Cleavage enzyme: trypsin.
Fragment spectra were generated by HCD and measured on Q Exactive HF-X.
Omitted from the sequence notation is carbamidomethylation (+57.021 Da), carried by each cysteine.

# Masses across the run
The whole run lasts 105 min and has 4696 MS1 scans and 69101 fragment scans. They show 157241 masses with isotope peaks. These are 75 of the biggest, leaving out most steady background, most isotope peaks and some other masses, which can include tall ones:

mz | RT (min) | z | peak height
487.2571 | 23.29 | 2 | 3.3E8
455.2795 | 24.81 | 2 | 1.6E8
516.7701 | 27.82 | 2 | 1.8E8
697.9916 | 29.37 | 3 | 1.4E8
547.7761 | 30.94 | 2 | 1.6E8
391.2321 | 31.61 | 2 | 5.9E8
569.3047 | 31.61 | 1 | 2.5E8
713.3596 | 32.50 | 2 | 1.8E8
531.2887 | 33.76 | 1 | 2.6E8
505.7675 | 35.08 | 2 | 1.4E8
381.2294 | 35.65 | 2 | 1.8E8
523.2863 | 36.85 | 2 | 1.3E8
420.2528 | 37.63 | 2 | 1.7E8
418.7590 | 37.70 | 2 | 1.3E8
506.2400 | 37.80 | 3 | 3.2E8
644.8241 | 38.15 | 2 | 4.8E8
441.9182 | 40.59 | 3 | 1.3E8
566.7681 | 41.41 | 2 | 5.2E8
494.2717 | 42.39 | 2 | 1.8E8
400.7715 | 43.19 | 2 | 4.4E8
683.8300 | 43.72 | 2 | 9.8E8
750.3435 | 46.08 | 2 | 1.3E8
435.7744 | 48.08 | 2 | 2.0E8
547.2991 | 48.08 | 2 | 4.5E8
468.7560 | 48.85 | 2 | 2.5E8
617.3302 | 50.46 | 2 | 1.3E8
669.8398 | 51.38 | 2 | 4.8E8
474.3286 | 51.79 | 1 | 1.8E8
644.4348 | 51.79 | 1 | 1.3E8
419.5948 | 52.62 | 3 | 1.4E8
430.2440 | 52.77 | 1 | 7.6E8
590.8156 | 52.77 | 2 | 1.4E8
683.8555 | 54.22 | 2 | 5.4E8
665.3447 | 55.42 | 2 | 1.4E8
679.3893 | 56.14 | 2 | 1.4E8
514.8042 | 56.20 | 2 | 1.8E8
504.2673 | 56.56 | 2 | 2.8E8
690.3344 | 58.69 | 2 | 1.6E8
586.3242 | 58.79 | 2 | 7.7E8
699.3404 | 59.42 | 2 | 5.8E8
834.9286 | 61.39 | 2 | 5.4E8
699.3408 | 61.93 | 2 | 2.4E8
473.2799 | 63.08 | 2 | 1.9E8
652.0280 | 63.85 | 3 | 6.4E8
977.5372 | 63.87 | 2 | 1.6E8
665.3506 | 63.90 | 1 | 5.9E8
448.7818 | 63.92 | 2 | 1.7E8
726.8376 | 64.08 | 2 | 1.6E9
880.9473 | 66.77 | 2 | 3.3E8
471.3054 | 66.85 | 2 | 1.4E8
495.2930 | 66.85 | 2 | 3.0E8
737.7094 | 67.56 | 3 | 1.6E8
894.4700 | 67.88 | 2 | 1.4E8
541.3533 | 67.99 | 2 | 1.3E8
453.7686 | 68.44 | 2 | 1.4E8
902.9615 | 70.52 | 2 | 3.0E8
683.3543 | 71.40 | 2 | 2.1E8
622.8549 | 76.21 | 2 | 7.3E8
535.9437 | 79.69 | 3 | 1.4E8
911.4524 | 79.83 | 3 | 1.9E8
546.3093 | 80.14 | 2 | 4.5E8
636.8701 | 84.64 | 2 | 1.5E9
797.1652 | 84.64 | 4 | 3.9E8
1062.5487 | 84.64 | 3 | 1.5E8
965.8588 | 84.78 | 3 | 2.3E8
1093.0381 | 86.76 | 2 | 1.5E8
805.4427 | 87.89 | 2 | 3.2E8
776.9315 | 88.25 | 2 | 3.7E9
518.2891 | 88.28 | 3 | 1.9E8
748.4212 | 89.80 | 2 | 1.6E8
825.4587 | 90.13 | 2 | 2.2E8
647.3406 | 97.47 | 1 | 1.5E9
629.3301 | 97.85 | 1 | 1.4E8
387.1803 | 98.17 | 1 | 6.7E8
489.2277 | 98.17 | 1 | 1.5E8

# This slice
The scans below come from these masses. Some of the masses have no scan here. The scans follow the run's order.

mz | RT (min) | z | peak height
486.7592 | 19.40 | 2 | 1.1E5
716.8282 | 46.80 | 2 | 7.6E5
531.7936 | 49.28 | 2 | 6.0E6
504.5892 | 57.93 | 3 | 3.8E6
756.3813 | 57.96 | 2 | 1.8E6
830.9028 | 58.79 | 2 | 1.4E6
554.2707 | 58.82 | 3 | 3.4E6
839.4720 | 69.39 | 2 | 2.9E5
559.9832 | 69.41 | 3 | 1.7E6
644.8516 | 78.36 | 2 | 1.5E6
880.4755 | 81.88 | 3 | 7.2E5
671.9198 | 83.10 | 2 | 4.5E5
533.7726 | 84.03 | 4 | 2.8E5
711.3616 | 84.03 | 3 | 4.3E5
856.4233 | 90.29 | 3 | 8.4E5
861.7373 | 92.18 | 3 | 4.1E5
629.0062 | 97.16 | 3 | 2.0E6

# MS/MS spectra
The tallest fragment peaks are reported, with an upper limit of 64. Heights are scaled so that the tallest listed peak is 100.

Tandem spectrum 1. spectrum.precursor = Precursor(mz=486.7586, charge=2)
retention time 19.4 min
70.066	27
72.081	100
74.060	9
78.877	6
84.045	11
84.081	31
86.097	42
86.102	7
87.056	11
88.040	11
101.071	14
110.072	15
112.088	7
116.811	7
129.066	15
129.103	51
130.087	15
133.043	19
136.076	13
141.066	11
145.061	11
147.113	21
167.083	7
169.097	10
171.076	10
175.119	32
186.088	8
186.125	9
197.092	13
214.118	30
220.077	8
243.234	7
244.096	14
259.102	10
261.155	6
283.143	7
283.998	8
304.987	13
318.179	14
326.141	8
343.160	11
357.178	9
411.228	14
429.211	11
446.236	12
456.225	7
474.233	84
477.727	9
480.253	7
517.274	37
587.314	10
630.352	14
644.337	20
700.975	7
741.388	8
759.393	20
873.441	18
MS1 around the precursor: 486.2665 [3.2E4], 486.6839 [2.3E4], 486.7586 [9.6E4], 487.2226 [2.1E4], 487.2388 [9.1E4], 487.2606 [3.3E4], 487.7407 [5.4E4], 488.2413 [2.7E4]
Peptide candidates:
  VNELAQGNK - high
What each peak is: 72.081 is imm. V; 84.045 is imm. E-H2O; 84.081 is imm. K-NH3; 86.097 is imm. L/I; 87.056 is imm. N; 101.071 is imm. Q; 129.103 is y1-H2O; 130.087 is y1-NH3; 147.113 is y1; 186.088 is QG internal; 186.125 is a2; 197.092 is b2-NH3; 214.118 is b2; 261.155 is y2; 318.179 is y3; 343.160 is b3; 357.178 is NEL internal; 429.211 is y4-NH3; 446.236 is y4; 517.274 is y5; 630.352 is y6; 741.388 is y7-H2O; 759.393 is y7; 873.441 is y8

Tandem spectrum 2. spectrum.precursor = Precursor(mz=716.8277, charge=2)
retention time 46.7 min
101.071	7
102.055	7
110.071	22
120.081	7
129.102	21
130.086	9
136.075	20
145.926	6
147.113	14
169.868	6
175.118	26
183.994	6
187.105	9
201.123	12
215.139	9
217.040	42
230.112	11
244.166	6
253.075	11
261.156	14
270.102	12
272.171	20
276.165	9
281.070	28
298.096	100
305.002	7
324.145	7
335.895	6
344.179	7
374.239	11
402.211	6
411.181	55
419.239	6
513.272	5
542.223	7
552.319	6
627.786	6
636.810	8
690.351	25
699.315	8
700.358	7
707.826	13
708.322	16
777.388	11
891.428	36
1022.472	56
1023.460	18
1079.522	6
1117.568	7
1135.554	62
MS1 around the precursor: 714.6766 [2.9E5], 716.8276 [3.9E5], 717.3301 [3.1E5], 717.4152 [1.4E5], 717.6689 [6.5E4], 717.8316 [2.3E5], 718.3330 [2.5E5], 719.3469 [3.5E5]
Peptide candidates: none found

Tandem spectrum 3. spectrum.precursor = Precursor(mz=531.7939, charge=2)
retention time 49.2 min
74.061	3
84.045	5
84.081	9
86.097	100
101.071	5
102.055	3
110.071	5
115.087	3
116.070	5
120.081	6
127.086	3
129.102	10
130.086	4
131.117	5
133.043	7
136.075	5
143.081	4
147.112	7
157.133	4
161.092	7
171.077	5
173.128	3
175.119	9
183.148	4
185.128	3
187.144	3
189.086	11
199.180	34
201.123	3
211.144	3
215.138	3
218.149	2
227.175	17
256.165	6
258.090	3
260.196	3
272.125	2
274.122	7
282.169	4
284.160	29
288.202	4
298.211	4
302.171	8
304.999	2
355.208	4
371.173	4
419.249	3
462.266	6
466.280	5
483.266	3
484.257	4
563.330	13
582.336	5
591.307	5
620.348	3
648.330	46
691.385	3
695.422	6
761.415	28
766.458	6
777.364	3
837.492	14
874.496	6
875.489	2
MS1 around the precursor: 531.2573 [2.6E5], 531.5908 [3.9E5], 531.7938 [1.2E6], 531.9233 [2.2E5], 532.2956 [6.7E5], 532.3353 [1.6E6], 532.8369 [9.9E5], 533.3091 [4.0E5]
Peptide candidates:
  STIIGESLSR - high
What each peak is: 74.061 is imm. T; 84.045 is imm. E-H2O; 86.097 is imm. L/I; 102.055 is imm. E; 161.092 is a2; 171.077 is b2-H2O; 173.128 is SL-CO internal; 175.119 is y1; 187.144 is TI-CO internal; 189.086 is b2; 199.180 is II-CO internal; 201.123 is SL internal; 215.138 is TI internal; 227.175 is II internal; 284.160 is b3-H2O; 302.171 is b3; 462.266 is y4; 591.307 is y5; 648.330 is y6; 761.415 is y7; 874.496 is y8

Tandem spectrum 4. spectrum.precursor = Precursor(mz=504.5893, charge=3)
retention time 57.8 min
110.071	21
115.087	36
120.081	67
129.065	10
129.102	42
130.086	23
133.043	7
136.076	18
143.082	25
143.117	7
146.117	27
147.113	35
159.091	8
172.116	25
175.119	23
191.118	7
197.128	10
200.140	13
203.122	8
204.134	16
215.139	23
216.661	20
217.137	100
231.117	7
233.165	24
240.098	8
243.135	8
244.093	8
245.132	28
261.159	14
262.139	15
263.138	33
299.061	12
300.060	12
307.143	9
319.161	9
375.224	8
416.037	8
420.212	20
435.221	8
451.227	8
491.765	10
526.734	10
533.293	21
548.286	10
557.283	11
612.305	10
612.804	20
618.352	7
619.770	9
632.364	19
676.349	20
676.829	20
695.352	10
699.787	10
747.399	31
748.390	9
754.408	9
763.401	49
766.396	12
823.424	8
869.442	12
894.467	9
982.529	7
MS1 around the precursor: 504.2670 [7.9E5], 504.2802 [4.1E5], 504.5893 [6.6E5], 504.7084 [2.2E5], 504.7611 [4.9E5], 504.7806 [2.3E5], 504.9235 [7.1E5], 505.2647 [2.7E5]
Peptide candidates:
  AAQQMLDHLELDK - high
What each peak is: 110.071 is imm. H; 115.087 is a2; 129.102 is y1-H2O; 130.086 is y1-NH3; 143.082 is b2; 147.113 is y1; 262.139 is y2; 375.224 is y3; 435.221 is y7 2+; 491.765 is y8 2+; 557.283 is y9 2+; 612.305 is y10-H2O 2+; 612.804 is y10-NH3 2+; 676.829 is y11-NH3 2+; 754.408 is y6; 869.442 is y7

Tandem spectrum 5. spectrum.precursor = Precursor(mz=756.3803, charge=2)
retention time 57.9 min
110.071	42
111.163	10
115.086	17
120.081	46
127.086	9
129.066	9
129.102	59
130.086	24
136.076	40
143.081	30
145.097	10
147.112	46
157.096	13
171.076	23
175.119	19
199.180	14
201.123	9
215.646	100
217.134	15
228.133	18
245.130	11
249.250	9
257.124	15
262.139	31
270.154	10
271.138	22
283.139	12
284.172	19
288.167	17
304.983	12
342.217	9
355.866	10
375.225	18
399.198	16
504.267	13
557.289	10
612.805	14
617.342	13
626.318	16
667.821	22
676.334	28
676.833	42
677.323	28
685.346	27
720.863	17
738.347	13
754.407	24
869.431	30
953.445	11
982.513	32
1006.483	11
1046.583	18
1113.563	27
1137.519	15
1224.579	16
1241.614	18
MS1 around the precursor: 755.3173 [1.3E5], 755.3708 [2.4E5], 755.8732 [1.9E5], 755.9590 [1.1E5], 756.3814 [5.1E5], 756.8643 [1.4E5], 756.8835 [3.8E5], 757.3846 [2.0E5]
Same neutral mass as scan 4, in a different charge state and at about the same time. Recurring here: that scan's b2, y1, y2, y3, y6, y7 and y9 2+.
Peptide candidates:
  AAQQMLDHLELDK - high
What each peak is: 110.071 is imm. H; 115.086 is a2; 129.102 is y1-H2O; 130.086 is y1-NH3; 143.081 is b2; 147.112 is y1; 217.134 is ML-CO internal; 245.130 is ML internal; 257.124 is QQ internal; 262.139 is y2; 271.138 is b3; 375.225 is y3; 399.198 is b4; 504.267 is y4; 557.289 is y9 2+; 612.805 is y10-NH3 2+; 617.342 is y5; 676.334 is y11-H2O 2+; 676.833 is y11-NH3 2+; 685.346 is y11 2+; 720.863 is y12 2+; 754.407 is y6; 869.431 is y7; 982.513 is y8; 1113.563 is y9; 1137.519 is b10; 1224.579 is y10-NH3; 1241.614 is y10

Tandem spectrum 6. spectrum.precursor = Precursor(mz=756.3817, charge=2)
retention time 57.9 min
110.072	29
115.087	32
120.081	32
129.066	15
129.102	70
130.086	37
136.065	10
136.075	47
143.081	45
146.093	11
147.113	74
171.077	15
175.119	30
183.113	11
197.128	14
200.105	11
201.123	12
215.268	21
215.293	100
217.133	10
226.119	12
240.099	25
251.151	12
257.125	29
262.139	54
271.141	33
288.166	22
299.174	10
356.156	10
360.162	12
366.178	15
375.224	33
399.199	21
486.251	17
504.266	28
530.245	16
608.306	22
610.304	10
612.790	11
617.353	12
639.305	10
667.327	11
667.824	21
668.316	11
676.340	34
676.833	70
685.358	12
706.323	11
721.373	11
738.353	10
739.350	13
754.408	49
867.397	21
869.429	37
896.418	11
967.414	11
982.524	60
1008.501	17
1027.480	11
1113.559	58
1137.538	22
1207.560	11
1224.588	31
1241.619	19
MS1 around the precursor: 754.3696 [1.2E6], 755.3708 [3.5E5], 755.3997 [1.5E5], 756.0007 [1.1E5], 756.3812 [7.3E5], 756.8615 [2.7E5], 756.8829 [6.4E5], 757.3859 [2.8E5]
The same neutral mass as scan 4, in a different charge state and at about the same time. Recurring here: scan 4's b2, y1, y2, y3, y6 and y7.
Peptide candidates:
  AAQQMLDHLELDK - high
What each peak is: 110.072 is imm. H; 115.087 is a2; 129.102 is y1-H2O; 130.086 is y1-NH3; 143.081 is b2; 147.113 is y1; 200.105 is AQ internal; 251.151 is HL internal; 257.125 is QQ internal; 262.139 is y2; 271.141 is b3; 360.162 is MLD internal; 366.178 is LDH internal; 375.224 is y3; 399.199 is b4; 486.251 is y4-H2O; 504.266 is y4; 530.245 is b5; 612.790 is y10-NH3 2+; 617.353 is y5; 676.340 is y11-H2O 2+; 676.833 is y11-NH3 2+; 754.408 is y6; 869.429 is y7; 982.524 is y8; 1008.501 is b9; 1113.559 is y9; 1137.538 is b10; 1224.588 is y10-NH3; 1241.619 is y10

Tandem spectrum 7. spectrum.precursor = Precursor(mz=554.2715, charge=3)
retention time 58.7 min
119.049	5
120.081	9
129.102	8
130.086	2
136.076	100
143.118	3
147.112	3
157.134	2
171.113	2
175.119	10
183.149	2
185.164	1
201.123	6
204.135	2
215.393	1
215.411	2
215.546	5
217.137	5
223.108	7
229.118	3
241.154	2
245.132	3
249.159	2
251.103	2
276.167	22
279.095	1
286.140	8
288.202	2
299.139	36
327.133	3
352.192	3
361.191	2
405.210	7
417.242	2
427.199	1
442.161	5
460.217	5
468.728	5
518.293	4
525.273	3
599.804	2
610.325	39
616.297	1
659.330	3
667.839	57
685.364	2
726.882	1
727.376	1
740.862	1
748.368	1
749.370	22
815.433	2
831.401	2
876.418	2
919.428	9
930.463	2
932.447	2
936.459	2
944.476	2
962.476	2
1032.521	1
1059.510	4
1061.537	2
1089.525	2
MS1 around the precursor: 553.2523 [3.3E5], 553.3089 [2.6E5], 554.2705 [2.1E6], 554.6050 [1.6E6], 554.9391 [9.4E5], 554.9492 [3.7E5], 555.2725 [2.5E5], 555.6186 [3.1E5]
Peptide candidates:
  YYDLGLPYRDETR - high
What each peak is: 136.076 is imm. Y; 143.118 is LG-CO internal; 171.113 is LG internal; 175.119 is y1; 201.123 is DL-CO internal; 229.118 is DL internal; 251.103 is YD-CO internal; 276.167 is y2; 279.095 is YD internal; 286.140 is DLG internal; 299.139 is a2; 327.133 is b2; 405.210 is y3; 442.161 is b3; 460.217 is y7-NH3 2+; 468.728 is y7 2+; 525.273 is y8 2+; 610.325 is y10 2+; 659.330 is y11-NH3 2+; 667.839 is y11 2+; 740.862 is y12-NH3 2+; 749.370 is y12 2+; 919.428 is y7-NH3; 936.459 is y7; 1089.525 is y9-NH3

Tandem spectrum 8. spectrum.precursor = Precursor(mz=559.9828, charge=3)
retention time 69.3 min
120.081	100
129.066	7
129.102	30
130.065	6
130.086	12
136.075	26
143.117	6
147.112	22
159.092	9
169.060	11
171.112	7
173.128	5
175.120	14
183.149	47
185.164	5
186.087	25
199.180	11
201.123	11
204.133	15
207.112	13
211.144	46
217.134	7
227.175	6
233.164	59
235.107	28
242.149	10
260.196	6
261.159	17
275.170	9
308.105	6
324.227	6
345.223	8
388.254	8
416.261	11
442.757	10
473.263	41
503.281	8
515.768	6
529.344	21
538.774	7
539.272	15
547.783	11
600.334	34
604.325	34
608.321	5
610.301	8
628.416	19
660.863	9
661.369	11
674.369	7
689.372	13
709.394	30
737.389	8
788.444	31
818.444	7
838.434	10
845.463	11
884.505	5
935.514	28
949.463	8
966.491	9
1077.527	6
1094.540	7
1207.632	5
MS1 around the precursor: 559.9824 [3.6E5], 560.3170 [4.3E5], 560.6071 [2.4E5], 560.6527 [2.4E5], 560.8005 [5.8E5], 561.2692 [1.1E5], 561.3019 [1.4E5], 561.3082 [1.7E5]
Peptide candidates:
  LFPLIQQTHPDLAGK - high
What each peak is: 120.081 is imm. F; 129.066 is AG internal; 129.102 is y1-H2O; 130.086 is y1-NH3; 147.112 is y1; 183.149 is PL-CO internal; 199.180 is LI-CO internal; 204.133 is y2; 211.144 is PL internal; 227.175 is LI internal; 233.164 is a2; 242.149 is IQ internal; 261.159 is b2; 275.170 is y3; 324.227 is PLI internal; 388.254 is y4; 473.263 is y13 3+; 503.281 is y5; 538.774 is y10-H2O 2+; 539.272 is y10-NH3 2+; 547.783 is y10 2+; 600.334 is y6; 604.325 is y11 2+; 660.863 is y12 2+; 661.369 is y12 2+ isotope; 709.394 is y13 2+; 737.389 is y7; 838.434 is y8; 949.463 is y9-NH3; 966.491 is y9; 1077.527 is y10-NH3; 1094.540 is y10; 1207.632 is y11

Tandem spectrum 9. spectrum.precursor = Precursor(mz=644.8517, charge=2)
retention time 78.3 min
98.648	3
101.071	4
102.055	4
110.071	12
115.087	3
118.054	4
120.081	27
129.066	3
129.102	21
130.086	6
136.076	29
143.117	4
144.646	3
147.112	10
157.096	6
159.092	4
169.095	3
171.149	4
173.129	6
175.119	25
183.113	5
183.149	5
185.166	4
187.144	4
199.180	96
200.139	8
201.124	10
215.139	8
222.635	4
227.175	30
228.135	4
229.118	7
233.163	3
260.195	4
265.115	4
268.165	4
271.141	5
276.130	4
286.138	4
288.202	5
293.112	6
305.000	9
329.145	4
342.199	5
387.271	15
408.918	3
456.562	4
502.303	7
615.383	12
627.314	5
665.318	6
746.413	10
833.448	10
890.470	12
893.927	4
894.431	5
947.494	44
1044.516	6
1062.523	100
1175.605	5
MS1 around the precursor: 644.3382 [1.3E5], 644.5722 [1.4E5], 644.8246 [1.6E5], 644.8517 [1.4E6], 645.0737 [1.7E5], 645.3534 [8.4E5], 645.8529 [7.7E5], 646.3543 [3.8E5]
Peptide candidates:
  LLDGGSMLD[+14.0157]VVR - very low
  LLDGGSMLDVVR[+14.0157] - very low
The peaks do not settle the modification site.
What each peak is for the first candidate: 175.119 is y1; 199.180 is a2; 201.124 is LD-CO internal; 227.175 is b2; 229.118 is LD internal; 286.138 is LDG internal; 342.199 is b3; 502.303 is y4; 615.383 is y5; 746.413 is y6; 833.448 is y7; 890.470 is y8; 947.494 is y9; 1044.516 is y10-H2O; 1062.523 is y10; 1175.605 is y11

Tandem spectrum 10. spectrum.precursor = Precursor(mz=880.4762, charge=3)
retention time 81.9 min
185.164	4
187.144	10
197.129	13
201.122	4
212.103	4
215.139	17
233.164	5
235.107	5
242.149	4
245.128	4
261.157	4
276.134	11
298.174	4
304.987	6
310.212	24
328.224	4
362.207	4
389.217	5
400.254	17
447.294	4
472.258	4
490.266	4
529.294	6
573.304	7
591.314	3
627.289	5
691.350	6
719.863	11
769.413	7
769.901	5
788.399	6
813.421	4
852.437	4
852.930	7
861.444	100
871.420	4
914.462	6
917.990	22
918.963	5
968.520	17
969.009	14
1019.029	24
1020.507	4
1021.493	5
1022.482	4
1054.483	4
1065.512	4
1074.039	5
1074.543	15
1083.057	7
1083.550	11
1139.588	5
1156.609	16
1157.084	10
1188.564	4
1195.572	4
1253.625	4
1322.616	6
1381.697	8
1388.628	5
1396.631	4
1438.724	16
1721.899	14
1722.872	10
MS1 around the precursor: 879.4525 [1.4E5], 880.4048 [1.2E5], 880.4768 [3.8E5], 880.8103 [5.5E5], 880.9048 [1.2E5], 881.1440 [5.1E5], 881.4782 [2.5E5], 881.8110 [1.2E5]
Peptide candidates:
  ITIFQTTLPSVGPGALENRDEPGVK - high
What each peak is: 187.144 is a2; 197.129 is b2-H2O; 212.103 is GPG internal; 215.139 is b2; 233.164 is IF-CO internal; 242.149 is GAL internal; 261.157 is IF internal; 276.134 is FQ internal; 298.174 is LPS internal; 310.212 is b3-H2O; 328.224 is b3; 362.207 is TIF internal; 389.217 is IFQ internal; 400.254 is y4; 490.266 is TIFQ internal; 529.294 is y5; 627.289 is y6-NH3; 691.350 is y13 2+; 719.863 is y14 2+; 769.413 is y15 2+; 852.437 is y17-H2O 2+; 852.930 is y17-NH3 2+; 861.444 is y17 2+; 914.462 is y8; 917.990 is y18 2+; 968.520 is y19 2+; 1019.029 is y20 2+; 1074.039 is y21-H2O 2+; 1074.543 is y21-NH3 2+; 1083.057 is y21 2+; 1083.550 is y21 2+ isotope; 1139.588 is y10-NH3; 1156.609 is y10; 1381.697 is y13; 1438.724 is y14; 1721.899 is y17

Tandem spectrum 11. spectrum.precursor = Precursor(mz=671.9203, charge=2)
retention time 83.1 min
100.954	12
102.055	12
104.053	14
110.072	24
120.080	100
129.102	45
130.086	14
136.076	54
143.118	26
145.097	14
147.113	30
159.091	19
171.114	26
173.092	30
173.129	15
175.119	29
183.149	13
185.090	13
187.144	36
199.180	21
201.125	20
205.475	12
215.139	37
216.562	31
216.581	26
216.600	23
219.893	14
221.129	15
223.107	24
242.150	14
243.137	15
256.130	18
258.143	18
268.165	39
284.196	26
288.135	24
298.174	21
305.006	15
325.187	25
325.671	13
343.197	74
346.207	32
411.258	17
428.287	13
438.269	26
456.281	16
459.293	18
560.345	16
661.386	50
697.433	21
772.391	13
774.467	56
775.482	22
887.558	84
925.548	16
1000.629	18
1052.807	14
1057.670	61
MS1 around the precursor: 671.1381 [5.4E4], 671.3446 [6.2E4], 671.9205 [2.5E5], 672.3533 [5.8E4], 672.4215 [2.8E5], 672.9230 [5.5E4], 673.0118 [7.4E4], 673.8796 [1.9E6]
Peptide candidates:
  ATIGILITTIAQK - high
What each peak is: 129.102 is y1-H2O; 130.086 is y1-NH3; 143.118 is IG-CO internal; 145.097 is a2; 147.113 is y1; 171.114 is IG internal; 173.092 is b2; 187.144 is TI-CO internal; 215.139 is TI internal; 258.143 is y2-NH3; 268.165 is b3-H2O; 284.196 is IGI internal; 325.187 is b4-H2O; 343.197 is b4; 346.207 is y3; 428.287 is a5; 438.269 is b5-H2O; 456.281 is b5; 459.293 is y4; 560.345 is y5; 661.386 is y6; 774.467 is y7; 887.558 is y8; 1000.629 is y9; 1057.670 is y10

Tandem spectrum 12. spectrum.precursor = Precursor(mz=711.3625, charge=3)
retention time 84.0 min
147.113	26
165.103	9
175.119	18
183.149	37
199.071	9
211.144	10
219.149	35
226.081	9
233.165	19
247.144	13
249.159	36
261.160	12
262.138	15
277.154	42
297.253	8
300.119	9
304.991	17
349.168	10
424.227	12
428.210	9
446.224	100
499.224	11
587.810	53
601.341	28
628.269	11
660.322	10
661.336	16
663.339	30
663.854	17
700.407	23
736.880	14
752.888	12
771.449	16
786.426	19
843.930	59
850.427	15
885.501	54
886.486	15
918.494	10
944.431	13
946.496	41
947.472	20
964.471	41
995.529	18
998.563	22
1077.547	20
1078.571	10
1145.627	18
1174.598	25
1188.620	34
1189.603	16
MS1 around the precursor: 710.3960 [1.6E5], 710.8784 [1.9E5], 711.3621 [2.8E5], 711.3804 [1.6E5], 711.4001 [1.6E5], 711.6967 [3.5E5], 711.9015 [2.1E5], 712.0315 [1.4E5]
Peptide candidates:
  VREFTLAEIEHFVDPSDK - high
What each peak is: 147.113 is y1; 262.138 is y2; 300.119 is DPS internal; 349.168 is y3; 428.210 is y4-H2O; 446.224 is y4; 660.322 is y6; 663.339 is b11 2+; 736.880 is b12 2+; 786.426 is b13 2+; 843.930 is b14 2+; 944.431 is y8; 946.496 is b8; 1188.620 is b10

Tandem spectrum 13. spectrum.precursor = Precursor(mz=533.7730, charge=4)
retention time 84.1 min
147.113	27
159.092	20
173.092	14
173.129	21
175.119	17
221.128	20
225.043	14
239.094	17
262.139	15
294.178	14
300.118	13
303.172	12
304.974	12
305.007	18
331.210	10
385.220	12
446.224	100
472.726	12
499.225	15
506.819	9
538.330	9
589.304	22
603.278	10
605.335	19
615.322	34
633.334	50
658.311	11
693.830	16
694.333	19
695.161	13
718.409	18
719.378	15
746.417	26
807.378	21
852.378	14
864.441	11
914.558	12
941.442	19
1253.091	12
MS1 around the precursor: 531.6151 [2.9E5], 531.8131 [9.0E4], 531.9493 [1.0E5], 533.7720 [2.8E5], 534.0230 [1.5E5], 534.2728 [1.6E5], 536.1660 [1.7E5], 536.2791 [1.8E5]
Same neutral mass as scan 12, at another charge and at about the same time. Shared peaks include scan 12's y1, y2 and y4.
Peptide candidates:
  VREFTLAEIEHFVDPSDK - high
What each peak is: 147.113 is y1; 262.139 is y2; 300.118 is DPS internal; 385.220 is b3; 446.224 is y4; 472.726 is y8 2+; 605.335 is a5; 615.322 is b5-H2O; 633.334 is b5; 658.311 is y11 2+; 693.830 is y12 2+; 694.333 is y12 2+ isotope; 746.417 is b6; 807.378 is y7

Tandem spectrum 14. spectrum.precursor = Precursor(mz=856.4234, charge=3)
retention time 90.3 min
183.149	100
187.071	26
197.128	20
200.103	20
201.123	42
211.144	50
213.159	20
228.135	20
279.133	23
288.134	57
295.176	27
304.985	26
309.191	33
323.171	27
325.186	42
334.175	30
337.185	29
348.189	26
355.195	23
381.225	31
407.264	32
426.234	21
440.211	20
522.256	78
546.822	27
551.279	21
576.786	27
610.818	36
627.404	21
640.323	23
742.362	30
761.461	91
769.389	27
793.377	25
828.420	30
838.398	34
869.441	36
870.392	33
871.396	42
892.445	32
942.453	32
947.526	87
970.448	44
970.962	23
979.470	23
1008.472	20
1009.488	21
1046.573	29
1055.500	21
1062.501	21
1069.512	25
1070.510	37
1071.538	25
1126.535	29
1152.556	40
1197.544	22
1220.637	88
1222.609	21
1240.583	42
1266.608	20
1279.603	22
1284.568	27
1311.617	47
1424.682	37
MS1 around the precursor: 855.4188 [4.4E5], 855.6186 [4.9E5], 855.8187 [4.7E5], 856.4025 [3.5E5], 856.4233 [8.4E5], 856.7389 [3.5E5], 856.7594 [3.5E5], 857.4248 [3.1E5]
Peptide candidates:
  QLQSEVGEAQFEPCQLLLDYAK as its M+1 isotope - low
What each peak is: 201.123 is y2-NH3; 440.211 is b4-NH3; 610.818 is y10 2+; 742.362 is b7; 942.453 is b9; 1055.500 is y18 2+; 1070.510 is b10; 1220.637 is y10

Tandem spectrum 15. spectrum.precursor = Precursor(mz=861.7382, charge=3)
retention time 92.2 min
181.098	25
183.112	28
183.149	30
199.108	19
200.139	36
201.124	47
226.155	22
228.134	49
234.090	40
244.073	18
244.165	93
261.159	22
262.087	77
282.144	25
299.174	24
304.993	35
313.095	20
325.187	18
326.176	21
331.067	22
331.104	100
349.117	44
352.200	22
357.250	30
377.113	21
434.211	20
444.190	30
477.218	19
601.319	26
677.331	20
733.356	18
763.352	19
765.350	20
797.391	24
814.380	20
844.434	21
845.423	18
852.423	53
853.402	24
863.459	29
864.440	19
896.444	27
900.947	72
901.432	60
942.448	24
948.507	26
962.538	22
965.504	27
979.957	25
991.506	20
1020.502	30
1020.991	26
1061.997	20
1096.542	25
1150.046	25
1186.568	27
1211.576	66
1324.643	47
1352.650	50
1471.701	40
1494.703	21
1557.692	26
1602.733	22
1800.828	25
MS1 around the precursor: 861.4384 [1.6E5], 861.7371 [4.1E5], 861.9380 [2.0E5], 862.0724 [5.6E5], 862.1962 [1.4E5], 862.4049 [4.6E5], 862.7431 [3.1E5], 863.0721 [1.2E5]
Peptide candidates:
  CTSLYGTPTMFIDMLNHEDLPK - high
What each peak is: 181.098 is TP-H2O internal; 183.112 is SL-H2O internal; 199.108 is TP internal; 200.139 is LN-CO internal; 201.124 is SL internal; 226.155 is y2-H2O; 228.134 is LN internal; 234.090 is a2; 244.073 is b2-H2O; 244.165 is y2; 261.159 is FI internal; 262.087 is b2; 331.104 is b3-H2O; 349.117 is b3; 357.250 is y3; 444.190 is b4-H2O; 477.218 is PTMF internal; 601.319 is y5; 852.423 is y7; 900.947 is y15 2+; 942.448 is y16-H2O 2+; 965.504 is y8; 979.957 is y17 2+; 1096.542 is y9; 1211.576 is y10; 1324.643 is y11; 1471.701 is y12

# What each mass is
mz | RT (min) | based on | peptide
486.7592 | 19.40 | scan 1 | VNELAQGNK
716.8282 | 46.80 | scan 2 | unknown
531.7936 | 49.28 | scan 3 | STIIGESLSR
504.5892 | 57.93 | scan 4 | AAQQMLDHLELDK
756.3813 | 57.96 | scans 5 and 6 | AAQQMLDHLELDK
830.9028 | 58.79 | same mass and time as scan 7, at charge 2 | YYDLGLPYRDETR
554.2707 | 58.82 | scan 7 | YYDLGLPYRDETR
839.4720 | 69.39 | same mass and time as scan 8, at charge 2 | LFPLIQQTHPDLAGK
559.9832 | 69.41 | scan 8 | LFPLIQQTHPDLAGK
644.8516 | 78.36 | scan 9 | LLDGGSMLD[+14.0157]VVR (only a guess)
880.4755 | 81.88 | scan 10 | ITIFQTTLPSVGPGALENRDEPGVK
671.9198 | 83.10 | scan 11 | ATIGILITTIAQK
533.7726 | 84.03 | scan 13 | VREFTLAEIEHFVDPSDK
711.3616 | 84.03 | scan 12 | VREFTLAEIEHFVDPSDK
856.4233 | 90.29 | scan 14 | QLQSEVGEAQFEPCQLLLDYAK as its M+1 isotope (only a guess)
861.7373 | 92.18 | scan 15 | CTSLYGTPTMFIDMLNHEDLPK
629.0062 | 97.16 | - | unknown